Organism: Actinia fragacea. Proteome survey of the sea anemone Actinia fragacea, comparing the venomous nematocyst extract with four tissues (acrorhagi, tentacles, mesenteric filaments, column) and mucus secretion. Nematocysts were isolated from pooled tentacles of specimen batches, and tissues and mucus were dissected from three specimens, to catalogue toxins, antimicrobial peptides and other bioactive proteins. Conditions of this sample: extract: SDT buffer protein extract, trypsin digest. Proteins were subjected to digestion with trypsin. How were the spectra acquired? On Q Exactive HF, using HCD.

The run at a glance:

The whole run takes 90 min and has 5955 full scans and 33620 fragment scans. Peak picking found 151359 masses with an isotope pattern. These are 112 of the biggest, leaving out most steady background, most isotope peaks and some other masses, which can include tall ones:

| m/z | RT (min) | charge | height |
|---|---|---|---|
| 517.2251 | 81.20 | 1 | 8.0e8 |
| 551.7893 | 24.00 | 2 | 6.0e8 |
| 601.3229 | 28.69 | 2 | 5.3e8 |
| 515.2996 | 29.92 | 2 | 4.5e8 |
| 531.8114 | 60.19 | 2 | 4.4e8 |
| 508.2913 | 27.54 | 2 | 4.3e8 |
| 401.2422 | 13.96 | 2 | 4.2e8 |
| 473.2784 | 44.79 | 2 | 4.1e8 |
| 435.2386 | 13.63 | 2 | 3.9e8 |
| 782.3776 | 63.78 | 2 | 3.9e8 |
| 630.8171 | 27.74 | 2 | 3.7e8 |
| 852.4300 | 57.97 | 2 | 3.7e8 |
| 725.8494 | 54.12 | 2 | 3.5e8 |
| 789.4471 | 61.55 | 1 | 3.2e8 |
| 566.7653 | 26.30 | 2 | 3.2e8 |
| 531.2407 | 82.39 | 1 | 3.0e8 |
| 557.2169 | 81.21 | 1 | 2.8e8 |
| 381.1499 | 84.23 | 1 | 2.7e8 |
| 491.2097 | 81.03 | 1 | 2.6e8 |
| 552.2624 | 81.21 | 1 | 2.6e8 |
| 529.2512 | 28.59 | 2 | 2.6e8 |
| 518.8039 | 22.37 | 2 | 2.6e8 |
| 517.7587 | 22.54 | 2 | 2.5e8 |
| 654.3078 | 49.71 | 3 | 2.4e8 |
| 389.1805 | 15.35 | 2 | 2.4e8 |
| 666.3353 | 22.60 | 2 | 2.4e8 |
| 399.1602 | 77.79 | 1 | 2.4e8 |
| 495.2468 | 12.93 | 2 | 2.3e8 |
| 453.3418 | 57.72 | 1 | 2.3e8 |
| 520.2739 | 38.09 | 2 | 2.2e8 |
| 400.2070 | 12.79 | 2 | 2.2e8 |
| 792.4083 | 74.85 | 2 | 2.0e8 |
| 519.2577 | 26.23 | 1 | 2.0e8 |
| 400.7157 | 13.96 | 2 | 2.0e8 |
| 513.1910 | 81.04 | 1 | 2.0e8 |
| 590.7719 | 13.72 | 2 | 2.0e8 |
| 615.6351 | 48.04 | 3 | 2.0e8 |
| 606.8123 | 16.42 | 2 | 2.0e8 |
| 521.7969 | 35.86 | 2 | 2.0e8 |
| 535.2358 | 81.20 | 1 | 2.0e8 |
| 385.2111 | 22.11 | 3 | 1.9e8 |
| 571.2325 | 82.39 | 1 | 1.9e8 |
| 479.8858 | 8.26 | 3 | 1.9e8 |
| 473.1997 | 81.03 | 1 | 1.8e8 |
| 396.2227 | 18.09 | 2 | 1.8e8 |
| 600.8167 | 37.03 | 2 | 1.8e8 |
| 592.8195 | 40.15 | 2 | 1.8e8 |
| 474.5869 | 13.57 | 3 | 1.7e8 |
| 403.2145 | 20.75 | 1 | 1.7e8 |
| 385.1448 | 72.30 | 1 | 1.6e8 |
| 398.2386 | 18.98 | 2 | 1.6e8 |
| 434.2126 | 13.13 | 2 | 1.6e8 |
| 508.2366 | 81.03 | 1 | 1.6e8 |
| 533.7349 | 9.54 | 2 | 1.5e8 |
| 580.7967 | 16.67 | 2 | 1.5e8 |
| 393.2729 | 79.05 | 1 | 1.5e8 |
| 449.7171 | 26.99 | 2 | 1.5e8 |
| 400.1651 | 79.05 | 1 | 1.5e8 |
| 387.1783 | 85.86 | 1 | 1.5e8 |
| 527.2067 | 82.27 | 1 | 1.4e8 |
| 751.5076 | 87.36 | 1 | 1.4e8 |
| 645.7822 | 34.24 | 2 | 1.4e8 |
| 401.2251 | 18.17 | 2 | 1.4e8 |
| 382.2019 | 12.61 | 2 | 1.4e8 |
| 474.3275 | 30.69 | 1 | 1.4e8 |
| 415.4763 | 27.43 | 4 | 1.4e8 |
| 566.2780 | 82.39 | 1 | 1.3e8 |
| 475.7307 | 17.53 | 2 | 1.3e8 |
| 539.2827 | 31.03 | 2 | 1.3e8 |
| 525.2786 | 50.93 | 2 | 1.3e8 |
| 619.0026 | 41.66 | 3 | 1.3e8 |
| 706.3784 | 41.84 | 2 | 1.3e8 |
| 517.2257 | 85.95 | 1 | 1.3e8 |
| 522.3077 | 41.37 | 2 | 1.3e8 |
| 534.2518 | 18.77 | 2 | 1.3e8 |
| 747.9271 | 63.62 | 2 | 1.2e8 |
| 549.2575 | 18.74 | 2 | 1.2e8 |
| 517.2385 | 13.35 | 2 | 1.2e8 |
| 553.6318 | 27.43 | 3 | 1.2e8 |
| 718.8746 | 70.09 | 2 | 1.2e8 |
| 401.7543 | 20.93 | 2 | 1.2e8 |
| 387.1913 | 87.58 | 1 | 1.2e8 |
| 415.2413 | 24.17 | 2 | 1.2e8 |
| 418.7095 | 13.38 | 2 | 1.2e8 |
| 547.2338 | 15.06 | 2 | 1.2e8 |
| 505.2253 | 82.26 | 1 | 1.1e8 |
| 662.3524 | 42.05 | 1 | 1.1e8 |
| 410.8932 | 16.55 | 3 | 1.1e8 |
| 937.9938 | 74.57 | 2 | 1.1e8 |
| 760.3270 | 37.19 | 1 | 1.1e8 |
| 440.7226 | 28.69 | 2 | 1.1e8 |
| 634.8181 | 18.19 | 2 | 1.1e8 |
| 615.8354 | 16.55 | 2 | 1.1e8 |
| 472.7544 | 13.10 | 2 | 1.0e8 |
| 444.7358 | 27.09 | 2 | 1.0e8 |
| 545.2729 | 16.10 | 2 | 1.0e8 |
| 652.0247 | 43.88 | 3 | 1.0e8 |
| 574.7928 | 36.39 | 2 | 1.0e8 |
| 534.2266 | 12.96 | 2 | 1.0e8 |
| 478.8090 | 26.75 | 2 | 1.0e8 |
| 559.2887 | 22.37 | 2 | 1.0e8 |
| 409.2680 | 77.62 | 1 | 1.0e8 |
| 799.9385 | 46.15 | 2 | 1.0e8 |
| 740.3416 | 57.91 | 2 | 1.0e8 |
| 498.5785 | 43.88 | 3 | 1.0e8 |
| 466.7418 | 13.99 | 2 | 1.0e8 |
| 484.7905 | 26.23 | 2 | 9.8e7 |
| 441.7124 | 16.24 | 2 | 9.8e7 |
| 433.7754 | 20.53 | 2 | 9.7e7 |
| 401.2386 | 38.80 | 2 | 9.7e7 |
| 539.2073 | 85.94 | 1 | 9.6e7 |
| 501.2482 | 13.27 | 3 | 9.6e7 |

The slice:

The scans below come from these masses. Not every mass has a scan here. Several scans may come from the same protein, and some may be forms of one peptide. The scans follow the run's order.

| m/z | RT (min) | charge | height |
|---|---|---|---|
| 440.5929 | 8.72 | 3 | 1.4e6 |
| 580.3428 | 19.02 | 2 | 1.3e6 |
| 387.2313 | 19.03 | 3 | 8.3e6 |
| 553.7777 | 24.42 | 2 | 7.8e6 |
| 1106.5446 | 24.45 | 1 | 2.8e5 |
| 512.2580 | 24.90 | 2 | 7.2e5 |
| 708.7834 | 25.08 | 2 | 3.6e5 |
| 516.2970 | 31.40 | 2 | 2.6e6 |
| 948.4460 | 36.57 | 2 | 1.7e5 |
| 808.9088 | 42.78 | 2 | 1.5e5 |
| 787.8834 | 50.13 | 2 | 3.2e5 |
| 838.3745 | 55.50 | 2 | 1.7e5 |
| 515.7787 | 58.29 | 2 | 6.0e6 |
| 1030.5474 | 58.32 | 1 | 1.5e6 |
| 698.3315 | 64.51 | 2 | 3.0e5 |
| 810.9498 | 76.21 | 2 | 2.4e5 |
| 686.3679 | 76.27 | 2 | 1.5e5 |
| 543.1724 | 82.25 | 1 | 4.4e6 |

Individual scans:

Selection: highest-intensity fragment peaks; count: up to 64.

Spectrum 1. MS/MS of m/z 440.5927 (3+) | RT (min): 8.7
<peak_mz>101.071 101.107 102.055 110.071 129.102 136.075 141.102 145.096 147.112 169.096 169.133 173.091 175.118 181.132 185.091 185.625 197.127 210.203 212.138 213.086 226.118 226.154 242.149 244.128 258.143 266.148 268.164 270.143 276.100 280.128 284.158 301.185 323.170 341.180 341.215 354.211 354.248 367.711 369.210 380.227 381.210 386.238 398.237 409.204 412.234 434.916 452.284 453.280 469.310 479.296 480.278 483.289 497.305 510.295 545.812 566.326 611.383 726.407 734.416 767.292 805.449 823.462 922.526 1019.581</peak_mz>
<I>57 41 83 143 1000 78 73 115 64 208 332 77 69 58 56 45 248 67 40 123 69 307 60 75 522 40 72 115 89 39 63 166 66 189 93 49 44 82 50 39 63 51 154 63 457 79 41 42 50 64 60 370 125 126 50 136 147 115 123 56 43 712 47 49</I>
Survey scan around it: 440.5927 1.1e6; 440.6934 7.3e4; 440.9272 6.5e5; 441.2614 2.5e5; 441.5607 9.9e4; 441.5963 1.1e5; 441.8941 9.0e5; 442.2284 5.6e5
Fragment annotation:
- 823.46: y8
- 258.14: y3
- 412.23: y8^2
- 483.29: y5
- 169.13: int PV-CO
- 226.15: int KP
- 197.13: int PV
- 169.10: int AP
- 341.18: int PDK
- 301.19: b3
- 398.24: b4
- 611.38: y6
- 566.33: int PDKPK
- 510.30: y10^2
- 497.31: b5
- 213.09: int PD
- 270.14: int TAP
- 726.41: y7
- 145.10: int TA-CO
- 434.92: prec-NH3^3
- 173.09: int TA
- 244.13: int DK
- 141.10: int AP-CO
- 268.16: int APV
- 479.30: b5-H2O
- 381.21: b4-NH3
- 409.20: int PVPD
- 284.16: b3-NH3
- 242.15: y5^2
- 480.28: b5-NH3
- 185.09: int PD-CO
- 386.24: y4
- 545.81: y11^2
- 469.31: a5
- 369.21: y4-NH3
- 1019.58: y10
- 922.53: y9
- 354.25: int KPK
- 805.45: y8-H2O
- 101.11: a1
- 212.14: b2-H2O
- 380.23: b4-H2O
Top hit: KTAPVPDKPKPAA - 0.99
Protein: Adenylyl cyclase-associated protein (LOC116292297, A0A6P8HGA7, Actinia tenebrosa)

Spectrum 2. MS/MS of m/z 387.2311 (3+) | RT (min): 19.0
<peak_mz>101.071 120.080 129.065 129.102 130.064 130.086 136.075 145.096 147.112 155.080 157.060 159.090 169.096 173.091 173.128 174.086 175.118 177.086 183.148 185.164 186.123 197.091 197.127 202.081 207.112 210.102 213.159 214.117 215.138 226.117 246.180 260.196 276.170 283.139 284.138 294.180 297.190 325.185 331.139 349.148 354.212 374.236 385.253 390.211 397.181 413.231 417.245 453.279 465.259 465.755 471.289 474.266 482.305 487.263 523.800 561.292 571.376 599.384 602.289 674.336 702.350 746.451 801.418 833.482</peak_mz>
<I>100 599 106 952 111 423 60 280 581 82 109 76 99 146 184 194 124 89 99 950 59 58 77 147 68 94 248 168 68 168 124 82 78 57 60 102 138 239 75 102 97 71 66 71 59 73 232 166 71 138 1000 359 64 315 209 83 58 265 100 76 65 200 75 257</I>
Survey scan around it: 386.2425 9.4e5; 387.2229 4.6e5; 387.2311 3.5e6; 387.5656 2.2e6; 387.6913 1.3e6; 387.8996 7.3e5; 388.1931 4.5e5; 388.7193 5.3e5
Fragment annotation:
- 471.29: y5
- 129.10: y1-H2O
- 185.16: a2
- 120.08: immonium F
- 147.11: y1
- 130.09: y1-NH3
- 474.27: y9^2
- 599.38: y6
- 833.48: y8
- 213.16: b2
- 325.19: int PGAV
- 417.25: y8^2
- 523.80: y10^2
- 746.45: y7
- 174.09: int NS-CO
- 214.12: int VN
- 226.12: int PGA
- 202.08: int NS
- 465.76: y9-NH3^2
- 246.18: y2
- 129.07: int GA
- 349.15: int NSF
- 101.07: int GA-CO
- 354.21: int KPGA
- 155.08: int PG
- 276.17: int FK
- 331.14: int NSF-H2O
- 413.23: b8-H2O^2
- 374.24: y4
- 465.26: y9-H2O^2
- 186.12: int VN-CO
Top hit: IVNSFKPGAVK - 0.99
Protein: Myophilin-like isoform X1 (LOC116302598, A0A6P8IMJ4, Actinia tenebrosa)

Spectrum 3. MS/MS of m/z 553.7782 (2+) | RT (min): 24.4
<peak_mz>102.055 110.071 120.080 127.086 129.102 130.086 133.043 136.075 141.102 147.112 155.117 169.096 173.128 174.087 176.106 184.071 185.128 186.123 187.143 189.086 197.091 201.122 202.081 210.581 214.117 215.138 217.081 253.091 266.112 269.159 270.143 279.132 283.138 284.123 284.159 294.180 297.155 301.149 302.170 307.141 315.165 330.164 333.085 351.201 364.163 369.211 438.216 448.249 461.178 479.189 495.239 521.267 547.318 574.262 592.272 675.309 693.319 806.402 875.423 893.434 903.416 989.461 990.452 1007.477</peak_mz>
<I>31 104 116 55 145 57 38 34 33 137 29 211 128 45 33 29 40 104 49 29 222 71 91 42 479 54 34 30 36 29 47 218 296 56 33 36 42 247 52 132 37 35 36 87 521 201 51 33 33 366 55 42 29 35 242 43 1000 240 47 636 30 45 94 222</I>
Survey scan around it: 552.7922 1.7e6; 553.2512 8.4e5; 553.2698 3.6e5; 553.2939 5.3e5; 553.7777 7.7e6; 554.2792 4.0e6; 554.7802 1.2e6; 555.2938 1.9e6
Fragment annotation:
- 693.32: y6
- 893.43: y8
- 364.16: y3
- 214.12: b2
- 479.19: y4
- 283.14: b3-H2O
- 301.15: b3
- 592.27: y5
- 806.40: y7
- 197.09: b2-NH3
- 1007.48: y9
- 129.10: y1-H2O
- 147.11: y1
- 307.14: y2
- 173.13: int SI-CO
- 186.12: a2
- 990.45: y9-NH3
- 202.08: int NS
- 201.12: int SI
- 130.09: y1-NH3
- 284.12: b3-NH3
- 495.24: y9-H2O^2
- 215.14: int IT
- 302.17: int SIT
- 438.22: y8-H2O^2
- 187.14: int IT-CO
- 875.42: y8-H2O
- 989.46: y9-H2O
- 174.09: int NS-CO
- 675.31: y6-H2O
- 297.16: int NSI-H2O
- 133.04: immonium C(cam)
- 315.17: int NSI
- 333.09: int DGC(cam)
- 574.26: y5-H2O
- 330.16: int TLD
- 284.16: int SIT-H2O
- 461.18: y4-H2O
- 184.07: int NS-H2O
Top hit: VNSITLDGC(cam)K - 0.99
Protein: Adenylyl cyclase-associated protein (LOC116292297, A0A6P8HGA7, Actinia tenebrosa)

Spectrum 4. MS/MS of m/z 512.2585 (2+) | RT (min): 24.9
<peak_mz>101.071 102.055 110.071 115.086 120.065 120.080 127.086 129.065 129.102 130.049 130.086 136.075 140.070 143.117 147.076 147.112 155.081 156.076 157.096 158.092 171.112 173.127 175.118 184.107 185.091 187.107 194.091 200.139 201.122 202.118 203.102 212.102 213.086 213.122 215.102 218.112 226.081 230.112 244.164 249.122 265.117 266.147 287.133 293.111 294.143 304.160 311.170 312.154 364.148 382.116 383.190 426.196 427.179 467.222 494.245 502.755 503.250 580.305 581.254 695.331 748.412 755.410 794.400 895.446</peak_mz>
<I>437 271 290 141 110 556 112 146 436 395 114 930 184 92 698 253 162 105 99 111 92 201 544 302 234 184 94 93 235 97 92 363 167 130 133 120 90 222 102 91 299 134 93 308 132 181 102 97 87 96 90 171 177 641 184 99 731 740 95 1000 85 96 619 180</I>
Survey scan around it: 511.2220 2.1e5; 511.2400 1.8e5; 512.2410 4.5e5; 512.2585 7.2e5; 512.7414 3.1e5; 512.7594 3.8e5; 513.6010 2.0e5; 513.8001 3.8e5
Fragment annotation:
- 695.33: y5
- 136.08: immonium Y
- 580.31: y4
- 503.25: prec-H2O^2
- 467.22: y3
- 794.40: y6
- 175.12: y1
- 101.07: a1
- 212.10: b2-H2O
- 293.11: int YE
- 265.12: int YE-CO
- 102.06: immonium E
- 201.12: int TV
- 230.11: b2
- 173.13: int TV-CO
- 187.11: int VD-CO
- 304.16: y2
- 895.45: y7
- 427.18: b4-NH3
- 426.20: b4-H2O
- 213.09: b2-NH3
- 215.10: int VD
- 158.09: y1-NH3
- 311.17: b3-H2O
- 312.15: b3-NH3
- 202.12: a2
- 287.13: y2-NH3
Top hit: QTVDLYER - 0.99
Protein: Myophilin-like isoform X1 (LOC116302598, A0A6P8IMJ4, Actinia tenebrosa)

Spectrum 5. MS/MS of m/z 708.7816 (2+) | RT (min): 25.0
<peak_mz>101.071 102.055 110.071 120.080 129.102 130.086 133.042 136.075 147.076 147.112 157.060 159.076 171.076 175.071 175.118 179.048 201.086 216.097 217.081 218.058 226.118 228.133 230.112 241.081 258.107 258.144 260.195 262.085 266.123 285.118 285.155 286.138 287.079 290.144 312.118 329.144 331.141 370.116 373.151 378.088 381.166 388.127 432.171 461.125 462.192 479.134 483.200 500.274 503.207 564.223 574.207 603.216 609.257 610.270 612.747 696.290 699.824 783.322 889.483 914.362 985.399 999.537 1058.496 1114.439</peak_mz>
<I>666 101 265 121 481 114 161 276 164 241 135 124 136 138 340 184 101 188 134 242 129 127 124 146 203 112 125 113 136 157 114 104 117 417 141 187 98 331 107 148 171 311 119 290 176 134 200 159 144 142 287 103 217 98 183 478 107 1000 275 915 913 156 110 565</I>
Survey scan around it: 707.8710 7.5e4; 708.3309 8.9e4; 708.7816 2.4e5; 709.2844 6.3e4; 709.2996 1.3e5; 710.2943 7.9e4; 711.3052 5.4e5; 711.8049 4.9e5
Fragment annotation:
- 783.32: y7
- 914.36: y8
- 985.40: y9
- 101.07: immonium Q
- 1114.44: y10
- 696.29: y6
- 290.14: y2
- 175.12: y1
- 609.26: y5
- 258.11: int QE
- 216.10: int SQ
- 329.14: int QEA
- 612.75: y11-H2O^2
- 462.19: y4
- 147.08: a2
- 285.12: b3-H2O
- 503.21: b5
- 175.07: b2
- 157.06: b2-H2O
- 230.11: int QE-CO
- 120.08: immonium F
- 432.17: b4
- 201.09: int EA
- 102.06: immonium E
Top hit: SSQEAMSSFGDDR - 0.90
Protein: Propionyl-CoA carboxylase alpha chain, mitochondrial (LOC116286391, A0A6P8GWY6, Actinia tenebrosa)

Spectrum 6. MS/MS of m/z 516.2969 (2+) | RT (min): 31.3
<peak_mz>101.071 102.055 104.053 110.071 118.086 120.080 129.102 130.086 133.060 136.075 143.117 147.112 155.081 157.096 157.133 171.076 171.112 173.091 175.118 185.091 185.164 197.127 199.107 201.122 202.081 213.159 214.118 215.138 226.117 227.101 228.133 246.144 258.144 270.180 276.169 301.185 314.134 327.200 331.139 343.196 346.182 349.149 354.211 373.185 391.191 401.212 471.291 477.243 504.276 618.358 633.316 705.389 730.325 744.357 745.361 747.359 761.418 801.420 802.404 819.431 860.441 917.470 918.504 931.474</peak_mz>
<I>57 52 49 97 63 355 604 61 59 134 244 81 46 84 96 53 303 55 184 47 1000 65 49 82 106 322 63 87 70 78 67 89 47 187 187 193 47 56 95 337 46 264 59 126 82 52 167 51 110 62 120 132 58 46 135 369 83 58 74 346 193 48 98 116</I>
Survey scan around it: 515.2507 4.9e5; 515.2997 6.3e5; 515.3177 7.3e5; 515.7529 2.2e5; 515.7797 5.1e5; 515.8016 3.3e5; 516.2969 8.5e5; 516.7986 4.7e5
Compared with scan 2, this peptide measures about 128.09 Da lighter. The peaks in common include that scan's b2. Shifted by that mass: scan 2's y2 to 118.09 (y1 here), y4 to 246.14 (y3 here), y5 to 343.20 (y4 here), y6 to 471.29 (y5 here), y7 to 618.36 (y6 here).
Fragment annotation:
- 185.16: a2
- 120.08: immonium F
- 819.43: y8
- 343.20: y4
- 213.16: b2
- 171.11: y2-H2O
- 349.15: int NSF
- 471.29: y5
- 705.39: y7
- 918.50: y9
- 331.14: int NSF-H2O
- 246.14: y3
- 802.40: y8-NH3
- 226.12: int PGA
- 228.13: y3-H2O
- 118.09: y1
- 618.36: y6
- 354.21: int KPGA
- 801.42: y8-H2O
- 327.20: b3
- 401.21: y8-H2O^2
- 477.24: int NSFK
Top hit: IVNSFKPGAV - 0.99
Protein: Myophilin-like isoform X1 (LOC116302598, A0A6P8IMJ4, Actinia tenebrosa)

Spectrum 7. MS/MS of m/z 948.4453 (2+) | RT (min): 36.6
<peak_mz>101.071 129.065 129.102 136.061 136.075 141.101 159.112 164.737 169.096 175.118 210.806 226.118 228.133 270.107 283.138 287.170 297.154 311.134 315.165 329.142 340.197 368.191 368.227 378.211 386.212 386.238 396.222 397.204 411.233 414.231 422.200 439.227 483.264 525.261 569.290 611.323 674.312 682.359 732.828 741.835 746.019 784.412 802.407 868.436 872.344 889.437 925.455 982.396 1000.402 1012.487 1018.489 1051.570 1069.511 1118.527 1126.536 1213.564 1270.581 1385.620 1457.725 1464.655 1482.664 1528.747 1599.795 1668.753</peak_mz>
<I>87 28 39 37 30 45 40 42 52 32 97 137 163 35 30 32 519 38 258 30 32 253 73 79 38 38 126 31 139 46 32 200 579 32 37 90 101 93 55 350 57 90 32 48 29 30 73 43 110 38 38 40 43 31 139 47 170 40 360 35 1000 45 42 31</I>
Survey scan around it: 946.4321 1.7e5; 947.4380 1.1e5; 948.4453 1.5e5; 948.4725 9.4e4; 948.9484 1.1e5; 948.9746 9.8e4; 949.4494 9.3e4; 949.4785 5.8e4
Fragment annotation:
- 1482.66: y15
- 483.26: y4
- 297.15: b3-H2O
- 741.84: y15^2
- 315.17: b3
- 1270.58: y13
- 228.13: b2
- 1126.54: y11
- 226.12: int QP
- 396.22: b4-H2O
- 682.36: y6
- 611.32: y5
- 101.07: immonium Q
- 925.46: y8
- 732.83: y15-H2O^2
- 868.44: y7
- 1213.56: y12
- 414.23: b4
- 1069.51: y10
- 1385.62: y14
- 386.21: y3
- 1012.49: y9
- 386.24: a4
- 1464.66: y15-H2O
- 270.11: int PDG
- 175.12: y1
- 287.17: a3
- 397.20: b4-NH3
- 1668.75: y17
Top hit: LNSVPDGSGGSGWAQPPNR - 0.99
Protein: Heterogeneous nuclear ribonucleoprotein F-like isoform X1 (LOC116303941, A0A6P8IT77, Actinia tenebrosa)

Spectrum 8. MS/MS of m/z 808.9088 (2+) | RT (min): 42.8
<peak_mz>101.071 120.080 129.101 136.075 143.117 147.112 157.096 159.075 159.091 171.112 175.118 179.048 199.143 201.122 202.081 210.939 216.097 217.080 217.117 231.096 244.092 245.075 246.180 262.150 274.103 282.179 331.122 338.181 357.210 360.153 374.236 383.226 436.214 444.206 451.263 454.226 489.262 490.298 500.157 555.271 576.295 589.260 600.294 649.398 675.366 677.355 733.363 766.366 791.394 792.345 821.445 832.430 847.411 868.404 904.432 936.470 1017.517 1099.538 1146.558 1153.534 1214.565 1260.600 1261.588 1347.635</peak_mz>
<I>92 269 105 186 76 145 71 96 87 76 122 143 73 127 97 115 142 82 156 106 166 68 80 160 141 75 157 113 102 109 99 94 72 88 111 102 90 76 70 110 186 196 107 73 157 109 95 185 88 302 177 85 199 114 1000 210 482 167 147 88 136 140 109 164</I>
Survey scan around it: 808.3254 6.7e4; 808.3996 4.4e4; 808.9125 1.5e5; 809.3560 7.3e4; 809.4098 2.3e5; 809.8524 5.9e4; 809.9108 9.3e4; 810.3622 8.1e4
Fragment annotation:
- 904.43: y9
- 1017.52: y10
- 847.41: y8
- 576.30: y5
- 1347.64: y13
- 331.12: int SNE
- 675.37: y6
- 1146.56: y11
- 147.11: y1
- 1260.60: y12
- 600.29: b6
- 129.10: a2
- 357.21: b4
- 454.23: b5-NH3
- 374.24: y3
- 101.07: immonium Q
- 489.26: y4
- 444.21: y9-NH3^2
- 246.18: y2
- 157.10: b2
Top hit: VGLSNELGGDVSDQVK - 0.99
Protein: Adenylyl cyclase-associated protein (LOC116292297, A0A6P8HGA7, Actinia tenebrosa)

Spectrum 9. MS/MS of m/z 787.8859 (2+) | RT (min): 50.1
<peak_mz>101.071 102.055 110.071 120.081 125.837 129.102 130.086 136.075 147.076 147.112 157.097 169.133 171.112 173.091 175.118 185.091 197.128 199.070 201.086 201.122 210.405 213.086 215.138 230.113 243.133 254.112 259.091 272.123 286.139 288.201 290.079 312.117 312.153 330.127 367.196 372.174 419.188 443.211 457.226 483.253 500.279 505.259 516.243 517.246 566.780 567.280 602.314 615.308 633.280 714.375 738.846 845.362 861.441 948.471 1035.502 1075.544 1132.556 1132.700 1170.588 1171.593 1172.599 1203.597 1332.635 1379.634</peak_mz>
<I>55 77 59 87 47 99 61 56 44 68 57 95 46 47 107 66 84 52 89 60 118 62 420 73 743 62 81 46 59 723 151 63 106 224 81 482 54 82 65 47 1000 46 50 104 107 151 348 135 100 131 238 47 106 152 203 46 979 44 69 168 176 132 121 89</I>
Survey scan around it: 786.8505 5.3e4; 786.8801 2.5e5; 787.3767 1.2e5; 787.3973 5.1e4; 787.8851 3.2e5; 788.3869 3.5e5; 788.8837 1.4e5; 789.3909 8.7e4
Fragment annotation:
- 500.28: y4
- 1132.56: y10
- 243.13: b2
- 288.20: y2
- 372.17: b3
- 215.14: a2
- 330.13: int EEA
- 1035.50: y9
- 948.47: y8
- 615.31: y5
- 1203.60: y11
- 714.38: y6
- 1332.64: y12
- 175.12: y1
- 566.78: y10^2
- 861.44: y7
- 312.15: int VDP
- 633.28: int PSSFVD
- 201.09: int EA
- 120.08: immonium F
- 443.21: b4
- 259.09: int EE
- 102.06: immonium E
- 185.09: int PS
- 312.12: int EEA-H2O
- 254.11: int PSS-H2O
- 213.09: int DP
- 157.10: int PS-CO
- 419.19: int PSSF
- 483.25: y4-NH3
- 173.09: int EA-CO
- 272.12: int PSS
Top hit: IEEAPSSFVDPDLR - 0.99
Protein: Propionyl-CoA carboxylase alpha chain, mitochondrial (LOC116286391, A0A6P8GWY6, Actinia tenebrosa)

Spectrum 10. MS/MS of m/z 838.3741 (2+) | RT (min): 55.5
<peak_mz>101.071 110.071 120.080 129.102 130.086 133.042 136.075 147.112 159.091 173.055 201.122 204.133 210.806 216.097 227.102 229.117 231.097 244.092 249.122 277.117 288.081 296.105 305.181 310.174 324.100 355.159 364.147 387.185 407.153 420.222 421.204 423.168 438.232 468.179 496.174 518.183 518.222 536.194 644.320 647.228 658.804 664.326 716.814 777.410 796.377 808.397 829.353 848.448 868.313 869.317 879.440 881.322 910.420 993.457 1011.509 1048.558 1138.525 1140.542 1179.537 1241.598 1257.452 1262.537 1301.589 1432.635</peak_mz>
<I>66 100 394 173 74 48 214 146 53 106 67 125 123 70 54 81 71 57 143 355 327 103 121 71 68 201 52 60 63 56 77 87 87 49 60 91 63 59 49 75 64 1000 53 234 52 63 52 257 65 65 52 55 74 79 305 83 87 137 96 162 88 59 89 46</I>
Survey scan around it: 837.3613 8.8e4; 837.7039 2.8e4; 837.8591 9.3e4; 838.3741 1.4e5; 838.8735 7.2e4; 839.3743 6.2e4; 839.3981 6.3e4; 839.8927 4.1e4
Fragment annotation:
- 664.33: y5
- 120.08: immonium F
- 288.08: b3
- 1011.51: y8
- 848.45: y7
- 777.41: y6
- 136.08: immonium Y
- 355.16: int PEQ
- 129.10: y1-H2O
- 1241.60: y10
- 147.11: y1
- 249.12: int FT
- 1140.54: y9
- 173.06: b2
- 518.18: b5-H2O
- 438.23: y3
- 421.20: y3-NH3
- 647.23: b6-H2O
- 130.09: y1-NH3
- 310.17: y2
- 231.10: int TE
- 101.07: immonium Q
- 518.22: int PEQY
- 536.19: b5
- 420.22: y3-H2O
- 881.32: b8-H2O
- 227.10: int PE
- 364.15: int DFT
Top hit: DGDFTEYALPEQYK - 0.99
Protein: Adenylyl cyclase-associated protein (LOC116292297, A0A6P8HGA7, Actinia tenebrosa)

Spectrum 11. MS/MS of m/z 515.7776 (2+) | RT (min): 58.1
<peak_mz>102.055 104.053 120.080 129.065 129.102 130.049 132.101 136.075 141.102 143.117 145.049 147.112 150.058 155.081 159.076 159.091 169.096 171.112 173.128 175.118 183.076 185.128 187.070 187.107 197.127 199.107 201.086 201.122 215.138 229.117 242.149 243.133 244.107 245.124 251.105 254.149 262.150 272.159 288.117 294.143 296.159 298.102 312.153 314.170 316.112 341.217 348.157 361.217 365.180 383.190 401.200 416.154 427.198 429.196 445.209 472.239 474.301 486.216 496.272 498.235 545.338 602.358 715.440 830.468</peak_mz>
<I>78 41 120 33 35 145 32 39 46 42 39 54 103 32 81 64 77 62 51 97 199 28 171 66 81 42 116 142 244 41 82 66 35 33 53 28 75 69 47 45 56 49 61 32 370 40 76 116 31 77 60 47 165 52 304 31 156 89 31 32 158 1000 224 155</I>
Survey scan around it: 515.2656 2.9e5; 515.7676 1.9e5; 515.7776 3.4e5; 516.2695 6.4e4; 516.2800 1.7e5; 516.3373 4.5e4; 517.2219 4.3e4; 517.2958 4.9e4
Fragment annotation:
- 602.36: y6
- 316.11: b3
- 715.44: y7
- 183.08: b2-H2O
- 187.07: int AD
- 545.34: y5
- 474.30: y4
- 830.47: y8
- 130.05: b1
- 201.12: int DL-CO
- 361.22: y3
- 201.09: b2
- 175.12: y1
- 486.22: b5
- 242.15: int LGA
- 159.08: int AD-CO
- 102.06: a1
- 169.10: int VS-H2O
- 262.15: y2
- 187.11: int VS
- 171.11: int LG
- 401.20: a4
- 429.20: b4
- 298.10: b3-H2O
- 288.12: a3
- 143.12: int LG-CO
- 229.12: int DL
- 341.22: int GALV
- 129.07: int GA
- 245.12: y2-NH3
- 185.13: int AL
Top hit: (ac)-SADLGALVSR - 0.99
Protein: Adenylyl cyclase-associated protein (LOC116292297, A0A6P8HGA7, Actinia tenebrosa)

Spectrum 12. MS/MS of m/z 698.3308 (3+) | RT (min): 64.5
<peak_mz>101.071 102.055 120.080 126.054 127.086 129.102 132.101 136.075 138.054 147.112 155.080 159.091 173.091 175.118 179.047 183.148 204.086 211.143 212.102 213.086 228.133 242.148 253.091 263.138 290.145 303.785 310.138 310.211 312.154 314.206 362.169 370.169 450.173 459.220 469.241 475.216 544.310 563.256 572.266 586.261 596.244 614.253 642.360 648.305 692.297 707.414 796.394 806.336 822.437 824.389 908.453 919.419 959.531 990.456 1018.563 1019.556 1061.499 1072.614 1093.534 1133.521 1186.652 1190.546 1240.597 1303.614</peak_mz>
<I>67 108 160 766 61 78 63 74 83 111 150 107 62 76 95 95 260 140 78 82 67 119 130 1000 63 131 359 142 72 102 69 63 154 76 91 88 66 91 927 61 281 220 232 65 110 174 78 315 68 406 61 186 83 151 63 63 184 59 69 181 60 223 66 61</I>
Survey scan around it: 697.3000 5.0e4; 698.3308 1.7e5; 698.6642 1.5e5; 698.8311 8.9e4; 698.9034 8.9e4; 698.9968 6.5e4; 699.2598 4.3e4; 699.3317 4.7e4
Fragment annotation: none
Top hit: not identified

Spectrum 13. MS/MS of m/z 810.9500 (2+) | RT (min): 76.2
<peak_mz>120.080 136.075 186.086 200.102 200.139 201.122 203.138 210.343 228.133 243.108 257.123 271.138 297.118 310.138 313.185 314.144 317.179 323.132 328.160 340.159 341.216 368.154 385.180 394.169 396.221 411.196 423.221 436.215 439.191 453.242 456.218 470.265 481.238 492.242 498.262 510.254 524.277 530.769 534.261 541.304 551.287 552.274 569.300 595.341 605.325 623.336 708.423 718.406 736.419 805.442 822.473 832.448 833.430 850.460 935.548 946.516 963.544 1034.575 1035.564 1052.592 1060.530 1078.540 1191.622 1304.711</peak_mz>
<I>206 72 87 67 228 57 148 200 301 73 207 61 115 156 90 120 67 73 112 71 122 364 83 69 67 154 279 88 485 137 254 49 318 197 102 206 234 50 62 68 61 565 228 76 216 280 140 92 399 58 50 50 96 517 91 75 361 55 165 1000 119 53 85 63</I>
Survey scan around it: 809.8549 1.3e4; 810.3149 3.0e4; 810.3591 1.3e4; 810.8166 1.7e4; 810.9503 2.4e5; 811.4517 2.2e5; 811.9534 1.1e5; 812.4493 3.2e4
Fragment annotation:
- 1052.59: y10
- 552.27: b7-NH3
- 439.19: b6-NH3
- 368.15: b5-NH3
- 623.34: int PPDLSL
- 423.22: int LPPD
- 456.22: b6
- 569.30: b7
- 257.12: b3
- 510.25: int PPDLS
- 1035.56: y10-NH3
- 310.14: int PPD
- 203.14: y2
- 341.22: int LIN
- 314.14: int ANAG
- 1060.53: b12-H2O
- 328.16: b4
- 313.19: int AGAL
- 1191.62: b13
- 385.18: b5
- 243.11: int NAG
- 541.30: a7
- 200.10: int AGA
- 317.18: y3
- 1304.71: b14
- 551.29: b7-H2O
- 1034.58: y10-H2O
- 1078.54: b12
Top hit: AANAGALPPDLSLINLA - 0.99
Protein: Cytochrome c1, heme protein, mitochondrial (LOC116293115, A0A6P8HN16, Actinia tenebrosa)

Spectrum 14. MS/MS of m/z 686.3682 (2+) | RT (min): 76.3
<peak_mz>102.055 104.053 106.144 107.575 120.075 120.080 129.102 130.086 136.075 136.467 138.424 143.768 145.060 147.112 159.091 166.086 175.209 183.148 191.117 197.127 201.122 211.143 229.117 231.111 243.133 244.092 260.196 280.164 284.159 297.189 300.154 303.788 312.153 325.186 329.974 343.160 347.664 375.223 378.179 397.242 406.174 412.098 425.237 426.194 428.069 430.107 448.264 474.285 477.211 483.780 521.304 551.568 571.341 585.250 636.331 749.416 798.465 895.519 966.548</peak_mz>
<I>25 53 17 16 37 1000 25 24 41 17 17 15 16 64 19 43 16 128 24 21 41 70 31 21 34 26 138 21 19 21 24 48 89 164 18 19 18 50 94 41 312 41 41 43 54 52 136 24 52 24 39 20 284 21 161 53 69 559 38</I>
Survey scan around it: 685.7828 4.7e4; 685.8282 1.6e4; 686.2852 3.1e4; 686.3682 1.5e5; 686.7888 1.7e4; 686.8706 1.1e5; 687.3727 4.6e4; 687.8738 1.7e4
Fragment annotation:
- 120.08: immonium F
- 895.52: y8
- 406.17: b3
- 571.34: y5
- 325.19: int PLN
- 636.33: int PLNPVD
- 260.20: y2
- 448.26: y8^2
- 183.15: int PL-CO
- 378.18: a3
- 312.15: int PVD
- 211.14: int PL
- 798.47: y7
- 147.11: y1
- 477.21: b4
- 375.22: y3
- 426.19: int NPVD
- 201.12: int DI-CO
- 425.24: int PVDI
- 521.30: int PLNPV
- 966.55: y9
- 229.12: int DI
- 129.10: y1-H2O
- 483.78: y9^2
- 474.29: y4
- 130.09: y1-NH3
- 231.11: a2
- 197.13: int PV
Top hit: (pyro)-QFFAPLNPVDIK - 0.99
Protein: Heterogeneous nuclear ribonucleoprotein F-like isoform X1 (LOC116303941, A0A6P8IT77, Actinia tenebrosa)

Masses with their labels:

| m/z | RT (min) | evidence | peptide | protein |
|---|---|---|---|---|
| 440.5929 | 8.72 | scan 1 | KTAPVPDKPKPAA | Adenylyl cyclase-associated protein (A0A6P8HGA7) |
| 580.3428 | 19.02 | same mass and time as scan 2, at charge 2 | IVNSFKPGAVK | Myophilin-like isoform X1 (A0A6P8IMJ4) |
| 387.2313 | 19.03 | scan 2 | IVNSFKPGAVK | Myophilin-like isoform X1 (A0A6P8IMJ4) |
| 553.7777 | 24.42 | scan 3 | VNSITLDGC(cam)K | Adenylyl cyclase-associated protein (A0A6P8HGA7) |
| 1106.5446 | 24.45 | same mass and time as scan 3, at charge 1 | VNSITLDGC(cam)K | Adenylyl cyclase-associated protein (A0A6P8HGA7) |
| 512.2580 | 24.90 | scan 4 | QTVDLYER | Myophilin-like isoform X1 (A0A6P8IMJ4) |
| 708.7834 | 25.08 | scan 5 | SSQEAMSSFGDDR | Propionyl-CoA carboxylase alpha chain, mitochondrial (A0A6P8GWY6) |
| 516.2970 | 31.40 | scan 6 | IVNSFKPGAV | Myophilin-like isoform X1 (A0A6P8IMJ4) |
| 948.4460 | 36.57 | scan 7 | LNSVPDGSGGSGWAQPPNR | Heterogeneous nuclear ribonucleoprotein F-like isoform X1 (A0A6P8IT77) |
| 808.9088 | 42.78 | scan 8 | VGLSNELGGDVSDQVK | Adenylyl cyclase-associated protein (A0A6P8HGA7) |
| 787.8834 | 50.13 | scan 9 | IEEAPSSFVDPDLR | Propionyl-CoA carboxylase alpha chain, mitochondrial (A0A6P8GWY6) |
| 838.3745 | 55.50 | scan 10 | DGDFTEYALPEQYK | Adenylyl cyclase-associated protein (A0A6P8HGA7) |
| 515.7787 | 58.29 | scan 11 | (ac)-SADLGALVSR | Adenylyl cyclase-associated protein (A0A6P8HGA7) |
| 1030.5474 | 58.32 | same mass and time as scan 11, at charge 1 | (ac)-SADLGALVSR | Adenylyl cyclase-associated protein (A0A6P8HGA7) |
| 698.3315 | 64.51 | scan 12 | unknown | - |
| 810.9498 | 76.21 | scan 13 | AANAGALPPDLSLINLA | Cytochrome c1, heme protein, mitochondrial (A0A6P8HN16) |
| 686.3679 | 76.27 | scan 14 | (pyro)-QFFAPLNPVDIK | Heterogeneous nuclear ribonucleoprotein F-like isoform X1 (A0A6P8IT77) |
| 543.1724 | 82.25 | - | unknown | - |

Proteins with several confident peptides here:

- Scans 1, 3, 8, 10 and 11: 5 peptides of Adenylyl cyclase-associated protein (LOC116292297, A0A6P8HGA7, Actinia tenebrosa). These scans cover residues 2-11, 51-66, 279-291, 354-363 and 432-445 of its 461 residues.
- Scans 2, 4 and 6: 3 peptides of Myophilin-like isoform X1 (LOC116302598, A0A6P8IMJ4, Actinia tenebrosa). These scans cover residues 68-78 and 112-119 of its 171 residues.
- Scans 5 and 9: 2 peptides of Propionyl-CoA carboxylase alpha chain, mitochondrial (LOC116286391, A0A6P8GWY6, Actinia tenebrosa). These scans cover residues 229-241 and 284-297 of its 718 residues.
- Scans 7 and 14: 2 peptides of Heterogeneous nuclear ribonucleoprotein F-like isoform X1 (LOC116303941, A0A6P8IT77, Actinia tenebrosa). These scans cover residues 341-352 and 395-413 of its 623 residues.